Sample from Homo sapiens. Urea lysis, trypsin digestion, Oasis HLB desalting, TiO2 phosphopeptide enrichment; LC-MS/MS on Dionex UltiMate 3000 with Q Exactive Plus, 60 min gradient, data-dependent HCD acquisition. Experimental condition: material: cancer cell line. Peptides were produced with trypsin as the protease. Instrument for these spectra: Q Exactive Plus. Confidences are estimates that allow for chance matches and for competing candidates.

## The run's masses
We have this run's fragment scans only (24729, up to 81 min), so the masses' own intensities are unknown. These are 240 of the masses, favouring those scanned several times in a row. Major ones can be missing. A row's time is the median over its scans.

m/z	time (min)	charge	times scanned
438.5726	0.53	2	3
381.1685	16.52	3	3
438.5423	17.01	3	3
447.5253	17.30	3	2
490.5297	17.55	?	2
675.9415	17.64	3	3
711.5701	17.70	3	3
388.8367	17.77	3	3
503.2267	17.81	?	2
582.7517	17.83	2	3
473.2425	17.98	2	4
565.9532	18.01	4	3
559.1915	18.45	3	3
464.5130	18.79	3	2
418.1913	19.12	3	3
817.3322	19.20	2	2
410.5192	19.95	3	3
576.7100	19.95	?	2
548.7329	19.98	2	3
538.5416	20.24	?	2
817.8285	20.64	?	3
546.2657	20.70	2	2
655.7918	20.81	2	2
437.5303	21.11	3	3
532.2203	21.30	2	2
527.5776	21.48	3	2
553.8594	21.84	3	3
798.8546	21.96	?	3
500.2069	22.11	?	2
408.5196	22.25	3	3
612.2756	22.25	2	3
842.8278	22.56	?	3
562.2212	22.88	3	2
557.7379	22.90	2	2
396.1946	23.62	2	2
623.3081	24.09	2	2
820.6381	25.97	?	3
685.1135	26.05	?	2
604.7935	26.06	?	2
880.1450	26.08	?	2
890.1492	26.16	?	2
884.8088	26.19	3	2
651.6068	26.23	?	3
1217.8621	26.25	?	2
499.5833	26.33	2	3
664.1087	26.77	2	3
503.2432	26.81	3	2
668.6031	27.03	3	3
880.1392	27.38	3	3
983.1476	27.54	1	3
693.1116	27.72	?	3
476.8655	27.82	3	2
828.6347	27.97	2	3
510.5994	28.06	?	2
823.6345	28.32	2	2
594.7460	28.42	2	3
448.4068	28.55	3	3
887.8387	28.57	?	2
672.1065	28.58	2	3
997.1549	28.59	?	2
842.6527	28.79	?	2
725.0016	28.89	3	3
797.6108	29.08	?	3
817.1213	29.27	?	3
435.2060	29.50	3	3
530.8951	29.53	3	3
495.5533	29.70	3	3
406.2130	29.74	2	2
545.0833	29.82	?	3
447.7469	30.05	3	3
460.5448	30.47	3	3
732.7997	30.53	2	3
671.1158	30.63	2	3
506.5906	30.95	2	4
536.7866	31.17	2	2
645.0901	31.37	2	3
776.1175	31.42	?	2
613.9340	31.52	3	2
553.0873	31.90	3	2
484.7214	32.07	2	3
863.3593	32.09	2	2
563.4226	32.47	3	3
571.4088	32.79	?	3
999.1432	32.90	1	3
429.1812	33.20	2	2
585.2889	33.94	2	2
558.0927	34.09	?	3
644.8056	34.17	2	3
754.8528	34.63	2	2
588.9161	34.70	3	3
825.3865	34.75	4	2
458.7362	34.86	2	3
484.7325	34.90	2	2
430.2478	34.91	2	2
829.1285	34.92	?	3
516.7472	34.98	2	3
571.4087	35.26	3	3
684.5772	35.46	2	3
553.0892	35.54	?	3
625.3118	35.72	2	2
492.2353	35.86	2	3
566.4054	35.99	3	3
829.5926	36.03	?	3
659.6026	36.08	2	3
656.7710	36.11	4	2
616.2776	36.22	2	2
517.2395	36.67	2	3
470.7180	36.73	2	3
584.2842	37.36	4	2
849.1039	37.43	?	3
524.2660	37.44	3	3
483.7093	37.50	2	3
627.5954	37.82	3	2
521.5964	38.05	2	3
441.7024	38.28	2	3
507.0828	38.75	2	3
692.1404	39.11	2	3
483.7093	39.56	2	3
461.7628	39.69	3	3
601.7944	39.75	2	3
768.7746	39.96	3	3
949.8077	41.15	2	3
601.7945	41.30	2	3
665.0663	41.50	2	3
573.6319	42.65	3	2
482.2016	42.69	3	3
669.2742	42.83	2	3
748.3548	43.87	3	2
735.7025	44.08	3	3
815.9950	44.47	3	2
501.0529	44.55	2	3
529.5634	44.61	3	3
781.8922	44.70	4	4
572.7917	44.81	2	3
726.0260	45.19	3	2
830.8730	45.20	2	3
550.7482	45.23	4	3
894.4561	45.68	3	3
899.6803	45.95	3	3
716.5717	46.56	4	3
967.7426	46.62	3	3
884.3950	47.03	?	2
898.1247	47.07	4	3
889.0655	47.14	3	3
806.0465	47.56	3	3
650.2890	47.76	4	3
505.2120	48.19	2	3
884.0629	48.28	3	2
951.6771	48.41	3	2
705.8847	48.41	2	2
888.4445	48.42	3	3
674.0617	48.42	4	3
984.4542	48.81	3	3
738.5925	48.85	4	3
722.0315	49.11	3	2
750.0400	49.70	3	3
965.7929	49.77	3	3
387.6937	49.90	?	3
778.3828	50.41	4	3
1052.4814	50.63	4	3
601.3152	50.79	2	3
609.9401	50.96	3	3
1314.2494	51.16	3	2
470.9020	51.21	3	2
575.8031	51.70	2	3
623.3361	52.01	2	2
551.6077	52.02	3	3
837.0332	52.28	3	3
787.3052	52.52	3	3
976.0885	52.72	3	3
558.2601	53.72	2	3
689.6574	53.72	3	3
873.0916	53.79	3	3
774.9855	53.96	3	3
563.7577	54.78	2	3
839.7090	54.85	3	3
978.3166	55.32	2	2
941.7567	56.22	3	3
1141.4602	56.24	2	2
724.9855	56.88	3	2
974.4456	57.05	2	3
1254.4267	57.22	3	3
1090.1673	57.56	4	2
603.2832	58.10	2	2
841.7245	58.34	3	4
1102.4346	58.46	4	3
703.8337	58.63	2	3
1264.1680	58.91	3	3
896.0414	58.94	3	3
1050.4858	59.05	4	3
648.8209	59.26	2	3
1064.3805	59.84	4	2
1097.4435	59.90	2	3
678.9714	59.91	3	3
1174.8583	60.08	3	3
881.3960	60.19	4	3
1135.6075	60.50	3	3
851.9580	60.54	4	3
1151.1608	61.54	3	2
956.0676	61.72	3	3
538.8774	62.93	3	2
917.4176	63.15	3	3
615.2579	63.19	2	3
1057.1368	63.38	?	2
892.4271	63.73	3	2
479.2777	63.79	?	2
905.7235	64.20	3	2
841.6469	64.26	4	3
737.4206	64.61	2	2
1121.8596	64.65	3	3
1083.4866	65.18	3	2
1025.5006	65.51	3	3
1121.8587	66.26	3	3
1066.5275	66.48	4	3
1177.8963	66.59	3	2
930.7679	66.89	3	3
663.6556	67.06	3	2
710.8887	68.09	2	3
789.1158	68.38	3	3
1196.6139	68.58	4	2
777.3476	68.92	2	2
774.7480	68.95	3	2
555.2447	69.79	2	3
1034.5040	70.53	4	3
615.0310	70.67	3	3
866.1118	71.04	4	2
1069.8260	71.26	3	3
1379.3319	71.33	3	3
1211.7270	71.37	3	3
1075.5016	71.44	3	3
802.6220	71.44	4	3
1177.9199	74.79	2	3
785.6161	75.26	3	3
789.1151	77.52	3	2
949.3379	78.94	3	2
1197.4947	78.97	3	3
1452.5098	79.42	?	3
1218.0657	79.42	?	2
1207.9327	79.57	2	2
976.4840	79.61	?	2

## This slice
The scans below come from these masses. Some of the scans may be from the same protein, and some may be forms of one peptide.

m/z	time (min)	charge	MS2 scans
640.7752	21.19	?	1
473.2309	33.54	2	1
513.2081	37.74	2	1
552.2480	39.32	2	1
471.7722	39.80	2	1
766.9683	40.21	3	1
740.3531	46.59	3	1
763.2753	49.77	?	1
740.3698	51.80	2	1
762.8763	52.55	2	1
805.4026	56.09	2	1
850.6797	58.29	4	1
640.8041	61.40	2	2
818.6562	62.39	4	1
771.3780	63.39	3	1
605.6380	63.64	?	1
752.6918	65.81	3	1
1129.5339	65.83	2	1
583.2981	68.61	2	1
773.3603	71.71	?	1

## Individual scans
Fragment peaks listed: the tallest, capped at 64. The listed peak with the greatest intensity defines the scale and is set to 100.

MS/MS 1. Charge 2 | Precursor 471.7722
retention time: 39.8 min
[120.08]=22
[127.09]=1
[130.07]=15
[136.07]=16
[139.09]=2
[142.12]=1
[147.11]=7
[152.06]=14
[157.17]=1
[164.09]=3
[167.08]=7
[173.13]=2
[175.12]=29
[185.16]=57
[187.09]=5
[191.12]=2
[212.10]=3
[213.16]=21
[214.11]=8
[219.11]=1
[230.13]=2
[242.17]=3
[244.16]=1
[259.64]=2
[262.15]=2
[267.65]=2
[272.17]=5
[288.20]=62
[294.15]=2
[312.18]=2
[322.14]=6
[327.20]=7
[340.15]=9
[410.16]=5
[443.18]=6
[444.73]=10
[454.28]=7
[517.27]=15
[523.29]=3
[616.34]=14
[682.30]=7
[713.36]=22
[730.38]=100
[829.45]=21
Annotated peaks: 175.12 is y1 +R | 288.20 is y2 +L | 517.27 is y4 +ND | 616.34 is y5 +V | 730.38 is y6 +N | 829.45 is y7 +V | 213.16 is b2 +IV | 327.20 is b3 +N | 713.36 is y6-NH3 | 185.16 is a2 | 443.18 is int NVND
Peptide matches:
* IVNVNDLR: secure, 99%
From: DNA replication licensing factor MCM3 (MCM3, P25205)

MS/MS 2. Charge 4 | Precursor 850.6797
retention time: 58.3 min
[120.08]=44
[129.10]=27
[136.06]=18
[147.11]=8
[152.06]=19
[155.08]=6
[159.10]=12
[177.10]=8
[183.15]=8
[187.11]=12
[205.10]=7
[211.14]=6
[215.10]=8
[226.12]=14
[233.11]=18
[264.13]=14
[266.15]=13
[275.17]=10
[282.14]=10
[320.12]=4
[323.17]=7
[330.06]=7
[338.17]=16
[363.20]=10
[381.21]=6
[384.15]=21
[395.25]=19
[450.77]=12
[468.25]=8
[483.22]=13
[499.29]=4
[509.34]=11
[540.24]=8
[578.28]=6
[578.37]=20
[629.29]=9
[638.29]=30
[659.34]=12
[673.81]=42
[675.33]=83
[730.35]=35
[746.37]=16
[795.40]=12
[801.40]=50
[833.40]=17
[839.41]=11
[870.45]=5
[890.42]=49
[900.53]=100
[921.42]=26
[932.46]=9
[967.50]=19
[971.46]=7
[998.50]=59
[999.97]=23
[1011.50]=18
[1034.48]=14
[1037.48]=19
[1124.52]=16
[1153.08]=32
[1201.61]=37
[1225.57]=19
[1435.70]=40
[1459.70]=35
Annotated peaks: 147.11 is y1 +K | 275.17 is y3 +GA | 578.28 is y6 +SSE | 675.33 is y7 +P | 338.17 is y7^2+ | 746.37 is y8 +A | 833.40 is y9 +S | 890.42 is y10 +G | 1037.48 is y11 +F | 1124.52 is y12 +S | 1225.57 is y13 +T | 1435.70 is y15 +PL | 932.46 is y18^2+ +WNK | 1011.50 is y20^2+ +SA | 1153.08 is y23^2+ +PSV | 1201.61 is y24^2+ +P | 801.40 is y24^3+ | 509.34 is b5 | 870.45 is b8 +S[+79.9663]PP | 998.50 is b9 +Q | 129.10 is y1-H2O | 578.37 is b6-H3PO4 | 900.53 is b9-H3PO4 | 450.77 is b9-H3PO4^2+ | 499.29 is b10-H3PO4^2+ | 155.08 is int GP | 177.10 is int FG-CO | 183.15 is int PI-CO | 187.11 is int SV | 205.10 is int FG | 211.14 is int PI | 226.12 is int PQ | 264.13 is int PPS-H2O | 282.14 is int PPS | 323.17 is int PPQ | 381.21 is int PPSV | 468.25 is int PPSVS | 120.08 is Imm-F
Peptide matches:
* KLGPIS[+79.9663]PPQPPSVSAWNKPLTSFGSAPSSEGAK: secure, 99%
From: Protein PRRC2C (PRRC2C, Q9Y520)

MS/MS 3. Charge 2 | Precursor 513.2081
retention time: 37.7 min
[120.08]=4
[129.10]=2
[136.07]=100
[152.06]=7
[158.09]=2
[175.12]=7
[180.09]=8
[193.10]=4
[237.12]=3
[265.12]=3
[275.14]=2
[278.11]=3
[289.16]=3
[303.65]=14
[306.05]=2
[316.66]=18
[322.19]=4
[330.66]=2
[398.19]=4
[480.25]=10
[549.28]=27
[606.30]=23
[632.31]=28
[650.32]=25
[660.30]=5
Annotated peaks: 175.12 is y1 +R | 322.19 is y2 +F | 480.25 is y4 +GT | 278.11 is b3 +GGY | 158.09 is y1-NH3 | 549.28 is y5-H3PO4 | 275.14 is y5-H3PO4^2+ | 650.32 is y6-H3PO4 | 237.12 is int YT-CO | 265.12 is int YT | 120.08 is Imm-F | 136.07 is Imm-Y
Peptide matches:
* GGYTS[+79.9663]GTFR: secure, 98%
From: DNA replication licensing factor MCM3 (MCM3, P25205)

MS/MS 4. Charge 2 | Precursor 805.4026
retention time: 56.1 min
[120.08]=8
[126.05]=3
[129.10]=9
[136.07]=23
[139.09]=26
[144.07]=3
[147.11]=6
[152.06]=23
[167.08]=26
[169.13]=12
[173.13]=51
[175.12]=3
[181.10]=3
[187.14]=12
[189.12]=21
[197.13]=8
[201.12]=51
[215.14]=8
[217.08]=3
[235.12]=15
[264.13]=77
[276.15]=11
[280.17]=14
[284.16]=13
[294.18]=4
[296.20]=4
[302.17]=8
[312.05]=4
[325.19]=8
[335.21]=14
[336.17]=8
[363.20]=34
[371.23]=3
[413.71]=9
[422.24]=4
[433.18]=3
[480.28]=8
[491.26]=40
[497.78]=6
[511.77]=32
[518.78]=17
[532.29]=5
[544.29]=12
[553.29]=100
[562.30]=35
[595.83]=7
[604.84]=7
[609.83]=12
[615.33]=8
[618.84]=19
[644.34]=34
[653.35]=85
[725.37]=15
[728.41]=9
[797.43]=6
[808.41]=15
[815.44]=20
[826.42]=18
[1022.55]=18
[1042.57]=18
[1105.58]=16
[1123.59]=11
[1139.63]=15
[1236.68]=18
Annotated peaks: nothing assigned
Peptide matches: not identified

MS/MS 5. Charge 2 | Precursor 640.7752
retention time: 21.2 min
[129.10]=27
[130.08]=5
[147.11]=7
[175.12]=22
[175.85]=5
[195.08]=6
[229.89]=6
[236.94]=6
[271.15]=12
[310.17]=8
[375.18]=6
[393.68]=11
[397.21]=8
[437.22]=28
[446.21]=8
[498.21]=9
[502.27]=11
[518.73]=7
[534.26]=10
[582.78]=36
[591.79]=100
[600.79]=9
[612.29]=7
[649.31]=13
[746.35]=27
Annotated peaks: 147.11 is y1 +K | 310.17 is y2 +Y | 397.21 is y3 +S | 534.26 is y4 +H | 746.35 is y6 +PD | 271.15 is b2 +RN | 129.10 is y1-H2O | 130.08 is y1-NH3 | 393.68 is b7-H3PO4^2+ | 518.73 is b9-H3PO4^2+ | 591.79 is p-H3PO4^2+
Peptide matches:
* RNPS[+79.9663]PDHSYK: secure, 99%
From: U2 small nuclear ribonucleoprotein auxiliary factor 35 kDa subunit-related protein 2 (ZRSR2, Q15696)

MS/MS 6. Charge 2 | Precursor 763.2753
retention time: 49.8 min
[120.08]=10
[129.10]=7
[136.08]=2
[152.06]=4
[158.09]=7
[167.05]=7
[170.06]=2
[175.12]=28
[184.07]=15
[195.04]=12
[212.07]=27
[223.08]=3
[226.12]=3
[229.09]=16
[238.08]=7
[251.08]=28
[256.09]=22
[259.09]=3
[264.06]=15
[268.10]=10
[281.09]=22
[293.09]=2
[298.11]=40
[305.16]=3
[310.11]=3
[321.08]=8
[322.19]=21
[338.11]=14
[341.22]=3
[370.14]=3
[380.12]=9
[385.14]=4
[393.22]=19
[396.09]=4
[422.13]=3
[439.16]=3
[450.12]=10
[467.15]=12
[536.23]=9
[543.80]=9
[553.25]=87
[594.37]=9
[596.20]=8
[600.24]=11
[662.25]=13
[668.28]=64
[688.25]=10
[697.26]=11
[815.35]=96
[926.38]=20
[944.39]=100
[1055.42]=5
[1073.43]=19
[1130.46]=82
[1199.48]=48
Annotated peaks: 175.12 is y1 +R | 322.19 is y2 +F | 393.22 is y3 +A | 553.25 is y4 +C[+57.0215] | 668.28 is y5 +D | 815.35 is y6 +F | 944.39 is y7 +E | 1073.43 is y8 +E | 1130.46 is y9 +G | 229.09 is b2 +NN | 396.09 is b3 +S[+79.9663] | 158.09 is y1-NH3 | 305.16 is y2-NH3 | 536.23 is y4-NH3 | 926.38 is y7-H2O | 1055.42 is y8-H2O | 1199.48 is y10-H3PO4 | 600.24 is y10-H3PO4^2+ | 212.07 is b2-NH3 | 298.11 is b3-H3PO4 | 259.09 is int EE | 120.08 is Imm-F
Peptide matches:
* NNS[+79.9663]GEEFDC[+57.0215]AFR: secure, 99%
From: RNA cytosine C(5)-methyltransferase NSUN2 (NSUN2, Q08J23)

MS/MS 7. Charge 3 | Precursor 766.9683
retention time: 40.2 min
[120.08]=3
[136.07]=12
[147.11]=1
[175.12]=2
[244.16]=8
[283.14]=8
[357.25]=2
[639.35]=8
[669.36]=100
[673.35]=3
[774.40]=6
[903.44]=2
Annotated peaks: 147.11 is y1 +K | 244.16 is y2 +P | 357.25 is y3 +L | 673.35 is y6 +SND | 774.40 is y7 +T | 903.44 is y8 +E | 283.14 is a2 | 120.08 is Imm-F | 136.07 is Imm-Y
Peptide matches:
* YFDNKDDDS[+79.9663]DTETSNDLPK: uncertain, 60%
* YFDNKDDDSDT[+79.9663]ETSNDLPK: outside chance, 15%
* Y[+79.9663]FDNKDDDSDTETSNDLPK: outside chance, 15%
From: Zinc finger protein 639 (ZNF639, Q9UID6)

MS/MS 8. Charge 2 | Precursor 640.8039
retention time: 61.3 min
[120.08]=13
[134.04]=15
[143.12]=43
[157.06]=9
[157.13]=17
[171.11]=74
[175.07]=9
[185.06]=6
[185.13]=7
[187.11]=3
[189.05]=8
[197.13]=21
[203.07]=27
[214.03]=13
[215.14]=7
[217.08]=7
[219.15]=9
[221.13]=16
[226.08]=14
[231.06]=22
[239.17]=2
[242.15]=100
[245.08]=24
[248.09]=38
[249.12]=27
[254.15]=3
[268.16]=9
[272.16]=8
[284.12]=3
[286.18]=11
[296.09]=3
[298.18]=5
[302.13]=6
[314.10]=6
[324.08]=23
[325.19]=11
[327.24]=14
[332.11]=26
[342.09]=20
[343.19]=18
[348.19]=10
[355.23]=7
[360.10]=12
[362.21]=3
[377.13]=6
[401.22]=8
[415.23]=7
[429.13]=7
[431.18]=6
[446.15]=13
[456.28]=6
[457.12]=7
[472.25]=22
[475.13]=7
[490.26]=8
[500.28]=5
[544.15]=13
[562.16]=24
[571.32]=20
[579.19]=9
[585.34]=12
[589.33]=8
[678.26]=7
Annotated peaks: 134.04 is y1 +D | 248.09 is y2 +N | 377.13 is y3 +E | 579.19 is y5 +SD | 678.26 is y6 +V | 171.11 is b2 +GL | 242.15 is b3 +A | 355.23 is b4 +I | 456.28 is b5 +T | 231.06 is y2-NH3 | 360.10 is y3-NH3 | 475.13 is y4-NH3 | 562.16 is y5-NH3 | 585.34 is b6-H2O | 143.12 is a2 | 327.24 is a4 | 157.13 is int LA-CO | 175.07 is int SD-CO | 185.06 is int SD-H2O | 185.13 is int LA | 187.11 is int VS | 197.13 is int IT-H2O | 203.07 is int SD | 215.14 is int IT | 217.08 is int DE-CO | 221.13 is int TF-CO | 245.08 is int DE | 249.12 is int TF | 268.16 is int AIT-H2O | 284.12 is int VSD-H2O | 286.18 is int AIT | 302.13 is int VSD | 314.10 is int SDE-H2O | 332.11 is int SDE | 348.19 is int TFV | 362.21 is int ITF | 431.18 is int VSDE | 446.15 is int SDEN | 120.08 is Imm-F
Peptide matches:
* GLAITFVSDEND: secure, 99%
From: ATP-dependent RNA helicase DDX39A (DDX39A, O00148) (or a close relative)

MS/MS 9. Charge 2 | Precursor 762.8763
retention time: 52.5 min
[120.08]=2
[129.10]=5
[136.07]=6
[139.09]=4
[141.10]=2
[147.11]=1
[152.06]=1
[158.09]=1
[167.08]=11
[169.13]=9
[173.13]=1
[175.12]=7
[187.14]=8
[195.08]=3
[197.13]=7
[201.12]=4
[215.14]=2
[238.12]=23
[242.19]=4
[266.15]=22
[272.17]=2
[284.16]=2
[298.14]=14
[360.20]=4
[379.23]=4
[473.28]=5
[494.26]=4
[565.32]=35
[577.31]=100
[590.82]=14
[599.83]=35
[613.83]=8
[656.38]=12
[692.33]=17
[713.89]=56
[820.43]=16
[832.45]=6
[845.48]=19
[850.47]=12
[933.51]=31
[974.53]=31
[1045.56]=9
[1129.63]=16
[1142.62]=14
Annotated peaks: 175.12 is y1 +R | 577.31 is y5 | 692.33 is y6 +D | 820.43 is y7 +K | 933.51 is y8 +L | 1129.63 is y10 +PV | 565.32 is y10^2+ | 158.09 is y1-NH3 | 599.83 is y11-H3PO4^2+ | 656.38 is y12-H3PO4^2+ | 298.14 is b3-H3PO4 | 494.26 is b5-H3PO4 | 850.47 is b8-H3PO4 | 201.12 is a2 | 713.89 is p-H3PO4^2+ | 197.13 is int PV | 242.19 is int LK | 120.08 is Imm-F
Peptide matches:
* DIS[+79.9663]PVLKDPASFR: secure, 99%
From: Adenine phosphoribosyltransferase (APRT, P07741)

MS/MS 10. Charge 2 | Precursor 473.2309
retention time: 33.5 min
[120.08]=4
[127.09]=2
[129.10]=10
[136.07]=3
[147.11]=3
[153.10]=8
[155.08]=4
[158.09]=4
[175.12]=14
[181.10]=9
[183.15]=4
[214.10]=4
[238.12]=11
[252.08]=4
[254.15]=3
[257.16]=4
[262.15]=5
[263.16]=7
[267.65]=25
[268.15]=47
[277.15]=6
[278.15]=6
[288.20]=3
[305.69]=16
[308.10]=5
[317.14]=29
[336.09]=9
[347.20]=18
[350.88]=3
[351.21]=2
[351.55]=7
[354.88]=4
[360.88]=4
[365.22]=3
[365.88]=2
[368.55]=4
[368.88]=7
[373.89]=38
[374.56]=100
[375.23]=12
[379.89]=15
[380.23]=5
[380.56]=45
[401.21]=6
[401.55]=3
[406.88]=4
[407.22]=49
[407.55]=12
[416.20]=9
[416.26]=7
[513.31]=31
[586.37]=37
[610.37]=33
Annotated peaks: 175.12 is y1 +R | 416.26 is y4 +IAG | 513.31 is y5 +P | 257.16 is y5^2+ | 610.37 is y6 +P | 305.69 is y6^2+ | 155.08 is b2 +PG | 336.09 is b3 +T[+79.9663] | 158.09 is y1-NH3 | 347.20 is y7-H3PO4^2+ | 238.12 is b3-H3PO4 | 127.09 is a2 | 308.10 is a3
Peptide matches:
* PGT[+79.9663]PPIAGR: secure, 99%
From: Protein PRRC2C (PRRC2C, Q9Y520)

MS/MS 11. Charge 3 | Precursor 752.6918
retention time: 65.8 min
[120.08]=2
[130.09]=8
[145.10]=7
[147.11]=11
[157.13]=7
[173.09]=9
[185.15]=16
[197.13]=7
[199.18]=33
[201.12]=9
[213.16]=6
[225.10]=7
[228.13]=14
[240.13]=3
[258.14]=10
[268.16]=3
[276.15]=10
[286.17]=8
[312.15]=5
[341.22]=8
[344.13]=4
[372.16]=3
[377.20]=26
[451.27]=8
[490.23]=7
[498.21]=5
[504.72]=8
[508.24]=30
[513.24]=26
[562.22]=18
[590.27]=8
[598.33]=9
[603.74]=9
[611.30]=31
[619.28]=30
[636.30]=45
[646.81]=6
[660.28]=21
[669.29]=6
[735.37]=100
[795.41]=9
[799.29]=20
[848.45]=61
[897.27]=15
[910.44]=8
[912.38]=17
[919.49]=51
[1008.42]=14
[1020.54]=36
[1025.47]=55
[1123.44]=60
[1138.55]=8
Annotated peaks: 147.11 is y1 +K | 276.15 is y2 +E | 377.20 is y3 +T | 508.24 is y4 +M | 636.30 is y5 +Q | 735.37 is y6 +V | 848.45 is y7 +L | 919.49 is y8 +A | 1020.54 is y9 +T | 451.27 is b4 | 598.33 is b5 +F | 1008.42 is b8 +S[+79.9663]QD | 1123.44 is b9 +D | 562.22 is b9^2+ | 669.29 is b11^2+ +LT | 130.09 is y1-NH3 | 258.14 is y2-H2O | 490.23 is y4-H2O | 619.28 is y5-NH3 | 795.41 is b7-H3PO4 | 910.44 is b8-H3PO4 | 1025.47 is b9-H3PO4 | 513.24 is b9-H3PO4^2+ | 1138.55 is b10-H3PO4 | 660.28 is b11-H2O^2+ | 199.18 is a2 | 145.10 is int TA-CO | 173.09 is int TA | 201.12 is int IS | 213.16 is int LV | 225.10 is int SH | 228.13 is int VQ | 268.16 is int LTA-H2O | 286.17 is int LTA | 341.22 is int LVQ | 372.16 is int SHF | 120.08 is Imm-F
Peptide matches:
* IISHFS[+79.9663]QDDLTALVQMTEK: secure, 98%
From: Activating signal cointegrator 1 complex subunit 3 (ASCC3, Q8N3C0)

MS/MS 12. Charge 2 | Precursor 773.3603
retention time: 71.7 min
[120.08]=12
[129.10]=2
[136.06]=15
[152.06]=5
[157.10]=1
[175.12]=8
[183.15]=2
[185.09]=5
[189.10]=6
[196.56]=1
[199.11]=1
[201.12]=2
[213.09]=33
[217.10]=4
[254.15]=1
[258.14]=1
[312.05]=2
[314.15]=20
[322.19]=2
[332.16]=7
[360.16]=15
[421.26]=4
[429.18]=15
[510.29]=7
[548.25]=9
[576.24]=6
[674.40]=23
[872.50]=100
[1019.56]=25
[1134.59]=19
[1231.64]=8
Annotated peaks: 175.12 is y1 +R | 322.19 is y2 +F | 421.26 is y3 +V | 674.40 is y6 +PGV | 872.50 is y8 +PT | 1019.56 is y9 +F | 510.29 is y9^2+ | 1134.59 is y10 +D | 1231.64 is y11 +P | 217.10 is b2-H3PO4 | 314.15 is b3-H3PO4 | 429.18 is b4-H3PO4 | 576.24 is b5-H3PO4 | 129.10 is int GV-CO | 157.10 is int GV | 185.09 is int PD-CO | 199.11 is int PT | 213.09 is int PD | 254.15 is int PGV | 360.16 is int FPD | 120.08 is Imm-F
Peptide matches:
* S[+79.9663]FPDFPTPGVVFR: secure, 99%
From: Adenine phosphoribosyltransferase (APRT, P07741)

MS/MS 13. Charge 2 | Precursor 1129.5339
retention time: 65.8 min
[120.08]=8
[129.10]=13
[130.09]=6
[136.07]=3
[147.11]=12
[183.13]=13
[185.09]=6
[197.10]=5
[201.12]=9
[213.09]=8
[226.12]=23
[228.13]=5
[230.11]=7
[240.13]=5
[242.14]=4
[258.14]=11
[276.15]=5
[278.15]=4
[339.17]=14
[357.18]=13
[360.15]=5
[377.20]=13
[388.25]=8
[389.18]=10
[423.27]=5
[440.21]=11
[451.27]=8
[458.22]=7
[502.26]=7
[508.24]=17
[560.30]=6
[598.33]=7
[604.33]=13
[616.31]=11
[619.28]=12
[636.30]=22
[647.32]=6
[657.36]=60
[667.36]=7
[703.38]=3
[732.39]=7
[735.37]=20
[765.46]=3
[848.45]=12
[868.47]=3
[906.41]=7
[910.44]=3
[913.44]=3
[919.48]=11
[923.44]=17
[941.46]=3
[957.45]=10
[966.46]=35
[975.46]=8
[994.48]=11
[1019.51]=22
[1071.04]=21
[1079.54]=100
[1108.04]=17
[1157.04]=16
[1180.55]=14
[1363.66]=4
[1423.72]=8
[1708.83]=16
Annotated peaks: 147.11 is y1 +K | 276.15 is y2 +E | 377.20 is y3 +T | 508.24 is y4 +M | 636.30 is y5 +Q | 735.37 is y6 +V | 848.45 is y7 +L | 919.48 is y8 +A | 451.27 is b4 | 598.33 is b5 +F | 129.10 is y1-H2O | 130.09 is y1-NH3 | 258.14 is y2-H2O | 619.28 is y5-NH3 | 502.26 is y9-NH3^2+ | 966.46 is y17-H3PO4^2+ | 667.36 is b6-H3PO4 | 910.44 is b8-H3PO4 | 1423.72 is b13-H3PO4 | 423.27 is a4 | 1079.54 is p-H3PO4^2+ | 201.12 is int IS | 228.13 is int VQ | 120.08 is Imm-F
Peptide matches:
* IISHFS[+79.9663]QDDLTALVQMTEK at M+2: probable, 95%
From: Activating signal cointegrator 1 complex subunit 3 (ASCC3, Q8N3C0)

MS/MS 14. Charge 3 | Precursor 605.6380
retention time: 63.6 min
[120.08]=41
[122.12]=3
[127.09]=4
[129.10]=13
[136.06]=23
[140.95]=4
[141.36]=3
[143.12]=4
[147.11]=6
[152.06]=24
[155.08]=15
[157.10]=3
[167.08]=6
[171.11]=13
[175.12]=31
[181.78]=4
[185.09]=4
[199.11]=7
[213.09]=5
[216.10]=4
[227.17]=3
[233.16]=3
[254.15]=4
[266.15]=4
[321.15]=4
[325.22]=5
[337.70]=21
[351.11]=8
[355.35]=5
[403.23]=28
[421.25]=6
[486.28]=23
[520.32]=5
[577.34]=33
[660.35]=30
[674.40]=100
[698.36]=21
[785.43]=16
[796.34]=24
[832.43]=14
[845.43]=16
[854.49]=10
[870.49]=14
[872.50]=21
Relative to scan 12, the neutral mass is about 269.19 Da heavier. The peaks in common include scan 12's y1, y3, y6 and y8.
Annotated peaks: 175.12 is y1 +R | 421.25 is y3 +VF | 520.32 is y4 +V | 577.34 is y5 +G | 674.40 is y6 +P | 337.70 is y6^2+ | 872.50 is y8 +PT | 796.34 is b6 | 854.49 is y8-H2O | 127.09 is b2-NH3^2+ | 486.28 is b4-H3PO4 | 698.36 is b6-H3PO4 | 845.43 is b7-H3PO4 | 129.10 is int GV-CO | 155.08 is int PG | 157.10 is int GV | 171.11 is int PT-CO | 185.09 is int PD-CO | 199.11 is int PT | 213.09 is int PD | 254.15 is int PGV | 120.08 is Imm-F
Peptide matches:
* IRS[+79.9663]FPDFPTPGVVFR: secure, 99%
From: Adenine phosphoribosyltransferase (APRT, P07741)

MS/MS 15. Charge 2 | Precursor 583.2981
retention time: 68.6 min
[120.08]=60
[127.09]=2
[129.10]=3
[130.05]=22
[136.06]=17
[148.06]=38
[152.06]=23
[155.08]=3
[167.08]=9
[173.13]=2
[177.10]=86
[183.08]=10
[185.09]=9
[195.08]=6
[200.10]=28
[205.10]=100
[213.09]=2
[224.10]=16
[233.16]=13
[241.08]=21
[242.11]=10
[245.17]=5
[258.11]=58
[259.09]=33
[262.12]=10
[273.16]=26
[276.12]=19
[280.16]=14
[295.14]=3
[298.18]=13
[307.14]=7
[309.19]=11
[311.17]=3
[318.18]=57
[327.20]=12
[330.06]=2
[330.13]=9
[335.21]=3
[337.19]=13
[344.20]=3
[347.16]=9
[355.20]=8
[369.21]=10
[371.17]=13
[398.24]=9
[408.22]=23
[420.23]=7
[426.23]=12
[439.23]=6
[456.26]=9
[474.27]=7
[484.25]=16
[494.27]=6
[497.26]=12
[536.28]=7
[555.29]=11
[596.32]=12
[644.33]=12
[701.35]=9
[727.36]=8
Annotated peaks: 148.06 is y1 +E | 276.12 is y2 +Q | 347.16 is y3 +A | 644.33 is y6 +PSL | 701.35 is y7 +G | 205.10 is b2 +GF | 318.18 is b3 +L | 130.05 is y1-H2O | 258.11 is y2-H2O | 259.09 is y2-NH3 | 330.13 is y3-NH3 | 177.10 is a2 | 127.09 is int GP-CO | 155.08 is int GP | 200.10 is int AQ | 224.10 is int GPS-H2O | 242.11 is int GPS | 280.16 is int PSL-H2O | 298.18 is int PSL | 355.20 is int GPSL | 369.21 is int PSLA | 120.08 is Imm-F
Peptide matches:
* GFLFGPSLAQE: secure, 99%
From: Adenine phosphoribosyltransferase (APRT, P07741)

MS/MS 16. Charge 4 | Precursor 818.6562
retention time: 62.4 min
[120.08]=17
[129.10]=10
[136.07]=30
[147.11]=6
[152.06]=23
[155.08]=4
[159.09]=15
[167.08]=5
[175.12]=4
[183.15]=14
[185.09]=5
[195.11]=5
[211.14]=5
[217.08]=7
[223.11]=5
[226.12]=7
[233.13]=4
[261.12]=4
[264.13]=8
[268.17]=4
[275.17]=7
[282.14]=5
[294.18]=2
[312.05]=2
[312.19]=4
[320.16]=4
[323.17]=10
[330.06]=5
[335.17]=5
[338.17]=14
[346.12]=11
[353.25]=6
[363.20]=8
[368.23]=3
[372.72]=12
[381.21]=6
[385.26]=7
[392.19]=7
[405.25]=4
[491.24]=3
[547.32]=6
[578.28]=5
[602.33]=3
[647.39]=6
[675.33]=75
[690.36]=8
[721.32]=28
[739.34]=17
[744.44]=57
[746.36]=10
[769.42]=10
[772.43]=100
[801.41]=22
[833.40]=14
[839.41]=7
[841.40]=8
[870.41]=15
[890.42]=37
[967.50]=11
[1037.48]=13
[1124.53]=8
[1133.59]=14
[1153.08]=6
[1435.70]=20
Against scan 2, the neutral mass is about 128.09 Da lighter. Shared peaks include that scan's y8, y9, y10, y11, y12, y15, y23^2+ and y24^3+. Shifted by that mass: scan 2's b9 to 870.41 (b8 here).
Annotated peaks: 147.11 is y1 +K | 275.17 is y3 +GA | 491.24 is y5 +SE | 578.28 is y6 +S | 675.33 is y7 +P | 338.17 is y7^2+ | 746.36 is y8 +A | 833.40 is y9 +S | 890.42 is y10 +G | 1037.48 is y11 +F | 1124.53 is y12 +S | 1435.70 is y15 +PLT | 839.41 is y17^2+ +NK | 1153.08 is y23^2+ | 801.41 is y24^3+ +P | 268.17 is b3 +LGP | 870.41 is b8 | 129.10 is y1-H2O | 547.32 is b6-H3PO4 | 772.43 is b8-H3PO4 | 155.08 is int GP | 167.08 is int PS-H2O | 183.15 is int PI-CO | 185.09 is int PS | 195.11 is int PP | 211.14 is int PI | 217.08 is int SE | 226.12 is int PQ | 264.13 is int PPS-H2O | 282.14 is int PPS | 294.18 is int PLT-H2O | 312.19 is int PLT | 323.17 is int PPQ | 381.21 is int PPSV | 120.08 is Imm-F | 159.09 is Imm-W
Peptide matches:
* LGPIS[+79.9663]PPQPPSVSAWNKPLTSFGSAPSSEGAK: secure, 98%
From: Protein PRRC2C (PRRC2C, Q9Y520)

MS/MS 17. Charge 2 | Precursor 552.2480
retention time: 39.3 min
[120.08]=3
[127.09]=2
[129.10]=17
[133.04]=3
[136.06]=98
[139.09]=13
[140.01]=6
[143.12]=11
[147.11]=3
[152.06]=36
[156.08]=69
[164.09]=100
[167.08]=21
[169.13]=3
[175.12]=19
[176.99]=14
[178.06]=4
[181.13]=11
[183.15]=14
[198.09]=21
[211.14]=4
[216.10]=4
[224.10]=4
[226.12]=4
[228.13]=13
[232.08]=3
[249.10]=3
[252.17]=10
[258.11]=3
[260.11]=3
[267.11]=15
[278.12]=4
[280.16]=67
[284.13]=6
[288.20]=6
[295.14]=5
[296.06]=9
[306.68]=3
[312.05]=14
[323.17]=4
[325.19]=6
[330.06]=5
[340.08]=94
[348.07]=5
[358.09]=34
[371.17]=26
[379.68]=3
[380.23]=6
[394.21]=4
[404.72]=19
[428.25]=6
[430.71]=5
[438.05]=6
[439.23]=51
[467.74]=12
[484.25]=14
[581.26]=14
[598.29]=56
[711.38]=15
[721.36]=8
Annotated peaks: 156.08 is y1 +H | 284.13 is y2 +Q | 371.17 is y3 +S | 484.25 is y4 +L | 598.29 is y5 +N | 711.38 is y6 +I | 404.72 is y7^2+ +P | 296.06 is b3 +AGS[+79.9663] | 267.11 is y2-NH3 | 581.26 is y5-NH3 | 439.23 is y8-H3PO4^2+ | 467.74 is y9-H3PO4^2+ | 198.09 is b3-H3PO4 | 295.14 is b4-H3PO4 | 325.19 is int PIN | 428.25 is int INLS
Peptide matches:
* AGS[+79.9663]PINLSQH: secure, 99%
From: Nuclear receptor-interacting protein 1 (NRIP1, P48552)

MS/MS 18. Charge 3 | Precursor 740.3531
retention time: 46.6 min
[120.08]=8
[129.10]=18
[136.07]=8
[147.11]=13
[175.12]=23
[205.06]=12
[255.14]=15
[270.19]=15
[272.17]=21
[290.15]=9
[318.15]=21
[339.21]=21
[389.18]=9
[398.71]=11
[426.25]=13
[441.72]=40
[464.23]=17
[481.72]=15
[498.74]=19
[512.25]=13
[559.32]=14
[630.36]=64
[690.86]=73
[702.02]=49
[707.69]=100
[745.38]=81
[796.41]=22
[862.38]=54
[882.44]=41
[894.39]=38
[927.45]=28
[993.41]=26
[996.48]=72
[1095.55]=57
Annotated peaks: 175.12 is y1 +R | 272.17 is y2 +P | 559.32 is y5 +SSI | 630.36 is y6 +A | 745.38 is y7 +D | 882.44 is y8 +H | 441.72 is y8^2+ | 996.48 is y9 +N | 498.74 is y9^2+ | 1095.55 is y10 +V | 270.19 is b2 +RL | 894.39 is b7 | 255.14 is y2-NH3 | 339.21 is b3-H2O | 426.25 is b4-H3PO4 | 796.41 is b7-H3PO4 | 398.71 is b7-H3PO4^2+ | 927.45 is b8-H3PO4 | 464.23 is b8-H3PO4^2+ | 707.69 is p-H3PO4^3+
Peptide matches:
* RLSS[+79.9663]PC[+57.0215]IMVVNHDASSIPR: uncertain, 60%
* RLS[+79.9663]SPC[+57.0215]IMVVNHDASSIPR: uncertain, 40%
From: RNA cytosine C(5)-methyltransferase NSUN2 (NSUN2, Q08J23)

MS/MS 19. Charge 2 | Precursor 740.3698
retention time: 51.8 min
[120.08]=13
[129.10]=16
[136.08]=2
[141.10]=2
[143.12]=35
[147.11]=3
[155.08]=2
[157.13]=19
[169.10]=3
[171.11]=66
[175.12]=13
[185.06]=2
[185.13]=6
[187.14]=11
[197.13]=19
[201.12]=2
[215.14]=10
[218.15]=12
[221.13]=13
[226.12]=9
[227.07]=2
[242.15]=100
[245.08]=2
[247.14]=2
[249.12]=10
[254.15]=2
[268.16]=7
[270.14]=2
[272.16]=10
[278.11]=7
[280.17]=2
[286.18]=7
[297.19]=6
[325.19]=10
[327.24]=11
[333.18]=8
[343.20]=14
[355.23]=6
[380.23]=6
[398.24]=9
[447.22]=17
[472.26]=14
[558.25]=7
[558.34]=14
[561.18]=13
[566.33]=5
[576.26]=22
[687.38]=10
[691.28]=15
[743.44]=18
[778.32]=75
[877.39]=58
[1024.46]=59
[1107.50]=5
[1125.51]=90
Relative to scan 8, this peptide measures about 199.13 Da heavier. Recurring here: that scan's b2, b3 and b4. Moved by the same mass: scan 8's y1 to 333.18 (y3 here), y2 to 447.22 (y4 here), y3 to 576.26 (y5 here), y5 to 778.32 (y7 here), y6 to 877.39 (y8 here).
Annotated peaks: 147.11 is y1 +K | 218.15 is y2 +A | 333.18 is y3 +D | 447.22 is y4 +N | 576.26 is y5 +E | 778.32 is y7 +SD | 877.39 is y8 +V | 1024.46 is y9 +F | 1125.51 is y10 +T | 171.11 is b2 +GL | 242.15 is b3 +A | 355.23 is b4 +I | 129.10 is y1-H2O | 201.12 is y2-NH3 | 558.25 is y5-H2O | 1107.50 is y10-H2O | 143.12 is a2 | 327.24 is a4 | 157.13 is int LA-CO | 185.13 is int LA | 187.14 is int IT-CO | 197.13 is int IT-H2O | 215.14 is int IT | 221.13 is int TF-CO | 227.07 is int DE-H2O | 245.08 is int DE | 247.14 is int FV | 249.12 is int TF | 268.16 is int AIT-H2O | 286.18 is int AIT | 120.08 is Imm-F
Peptide matches:
* GLAITFVSDENDAK: secure, 99%
From: ATP-dependent RNA helicase DDX39A (DDX39A, O00148) (or a close relative)

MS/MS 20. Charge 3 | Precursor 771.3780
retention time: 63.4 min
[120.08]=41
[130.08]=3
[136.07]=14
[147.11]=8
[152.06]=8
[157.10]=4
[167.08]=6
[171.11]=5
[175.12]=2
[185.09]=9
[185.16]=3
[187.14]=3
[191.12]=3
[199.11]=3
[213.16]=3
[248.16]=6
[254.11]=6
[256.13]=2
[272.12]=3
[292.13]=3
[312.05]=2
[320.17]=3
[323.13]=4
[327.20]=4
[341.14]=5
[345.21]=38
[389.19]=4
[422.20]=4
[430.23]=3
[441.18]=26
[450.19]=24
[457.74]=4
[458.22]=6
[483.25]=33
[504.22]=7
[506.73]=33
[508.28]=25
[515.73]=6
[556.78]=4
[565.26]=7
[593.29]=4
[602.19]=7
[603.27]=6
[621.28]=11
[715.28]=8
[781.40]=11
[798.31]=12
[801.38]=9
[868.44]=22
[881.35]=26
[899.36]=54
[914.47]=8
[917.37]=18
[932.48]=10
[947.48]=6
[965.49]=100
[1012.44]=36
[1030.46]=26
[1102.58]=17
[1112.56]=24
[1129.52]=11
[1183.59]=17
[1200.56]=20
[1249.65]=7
Annotated peaks: 147.11 is y1 +K | 248.16 is y2 +T | 345.21 is y3 +P | 508.28 is y4 +Y | 781.40 is y7 +SSV | 868.44 is y8 +S | 965.49 is y9 +P | 483.25 is y9^2+ | 1112.56 is y10 +F | 556.78 is y10^2+ | 1183.59 is y11 +A | 320.17 is b2 +RY | 602.19 is b4 +S[+79.9663]D | 715.28 is b5 +L | 917.37 is b7 +TT | 1030.46 is b8 +L | 515.73 is b8^2+ | 1129.52 is b9 +V | 565.26 is b9^2+ | 1200.56 is b10 +A | 130.08 is y1-NH3 | 327.20 is y3-H2O | 947.48 is y9-H2O | 389.19 is b3-H3PO4 | 504.22 is b4-H3PO4 | 798.31 is b6-H2O | 899.36 is b7-H2O | 450.19 is b7-H2O^2+ | 932.48 is b8-H3PO4 | 1012.44 is b8-H2O | 506.73 is b8-H2O^2+ | 1102.58 is b10-H3PO4 | 1249.65 is b11-H3PO4 | 157.10 is int PS-CO | 167.08 is int PS-H2O | 171.11 is int VA | 185.09 is int PS | 185.16 is int LV-CO | 199.11 is int PT | 213.16 is int LV | 254.11 is int PSS-H2O | 272.12 is int PSS | 458.22 is int PSSSV | 621.28 is int PSSSVY | 120.08 is Imm-F
Peptide matches:
* RYS[+79.9663]DLTTLVAFPSSSVYPTK: secure, 99%
From: DNA replication licensing factor MCM3 (MCM3, P25205)

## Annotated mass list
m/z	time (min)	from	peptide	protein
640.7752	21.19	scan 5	RNPS[+79.9663]PDHSYK	ZRSR2
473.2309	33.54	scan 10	PGT[+79.9663]PPIAGR	PRRC2C
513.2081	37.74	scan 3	GGYTS[+79.9663]GTFR	MCM3
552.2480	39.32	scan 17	AGS[+79.9663]PINLSQH	NRIP1
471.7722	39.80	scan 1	IVNVNDLR	MCM3
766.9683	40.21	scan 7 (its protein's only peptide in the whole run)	YFDNKDDDS[+79.9663]DTETSNDLPK (site uncertain)	ZNF639 (rests on one peptide)
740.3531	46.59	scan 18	RLSS[+79.9663]PC[+57.0215]IMVVNHDASSIPR (site uncertain)	NSUN2
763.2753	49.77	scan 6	NNS[+79.9663]GEEFDC[+57.0215]AFR	NSUN2
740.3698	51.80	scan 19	GLAITFVSDENDAK	DDX39A (or a close relative)
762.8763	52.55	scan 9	DIS[+79.9663]PVLKDPASFR	APRT
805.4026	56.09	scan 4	unknown	-
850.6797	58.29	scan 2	KLGPIS[+79.9663]PPQPPSVSAWNKPLTSFGSAPSSEGAK	PRRC2C
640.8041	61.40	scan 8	GLAITFVSDEND	DDX39A (or a close relative)
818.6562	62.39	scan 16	LGPIS[+79.9663]PPQPPSVSAWNKPLTSFGSAPSSEGAK	PRRC2C
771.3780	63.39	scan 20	RYS[+79.9663]DLTTLVAFPSSSVYPTK	MCM3
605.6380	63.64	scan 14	IRS[+79.9663]FPDFPTPGVVFR	APRT
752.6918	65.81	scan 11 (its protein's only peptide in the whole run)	IISHFS[+79.9663]QDDLTALVQMTEK	ASCC3 (rests on one peptide)
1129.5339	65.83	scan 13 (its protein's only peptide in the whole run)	IISHFS[+79.9663]QDDLTALVQMTEK at M+2	ASCC3 (rests on one peptide)
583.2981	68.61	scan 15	GFLFGPSLAQE	APRT
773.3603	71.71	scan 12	S[+79.9663]FPDFPTPGVVFR	APRT

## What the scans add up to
- Scans 1, 3 and 20: 3 peptides of DNA replication licensing factor MCM3 (MCM3, P25205). These scans cover residues 48-55, 158-177 and 249-257 of its 808 residues.
- Scans 2, 10 and 16: 3 peptides of Protein PRRC2C (PRRC2C, Q9Y520). These scans cover residues 2008-2040 and 2671-2679 of its 2896 residues.
- Scans 6 and 18: 2 peptides of RNA cytosine C(5)-methyltransferase NSUN2 (NSUN2, Q08J23). These scans cover residues 230-248 and 591-602 of its 767 residues.
- Scans 8 and 19: 2 peptides of ATP-dependent RNA helicase DDX39A (DDX39A, O00148). These scans cover residues 384-397 of its 427 residues. Each could also come from a close relative.
- Scans 9, 12, 14 and 15: 4 peptides of Adenine phosphoribosyltransferase (APRT, P07741). These scans cover residues 13-40 and 68-78 of its 180 residues.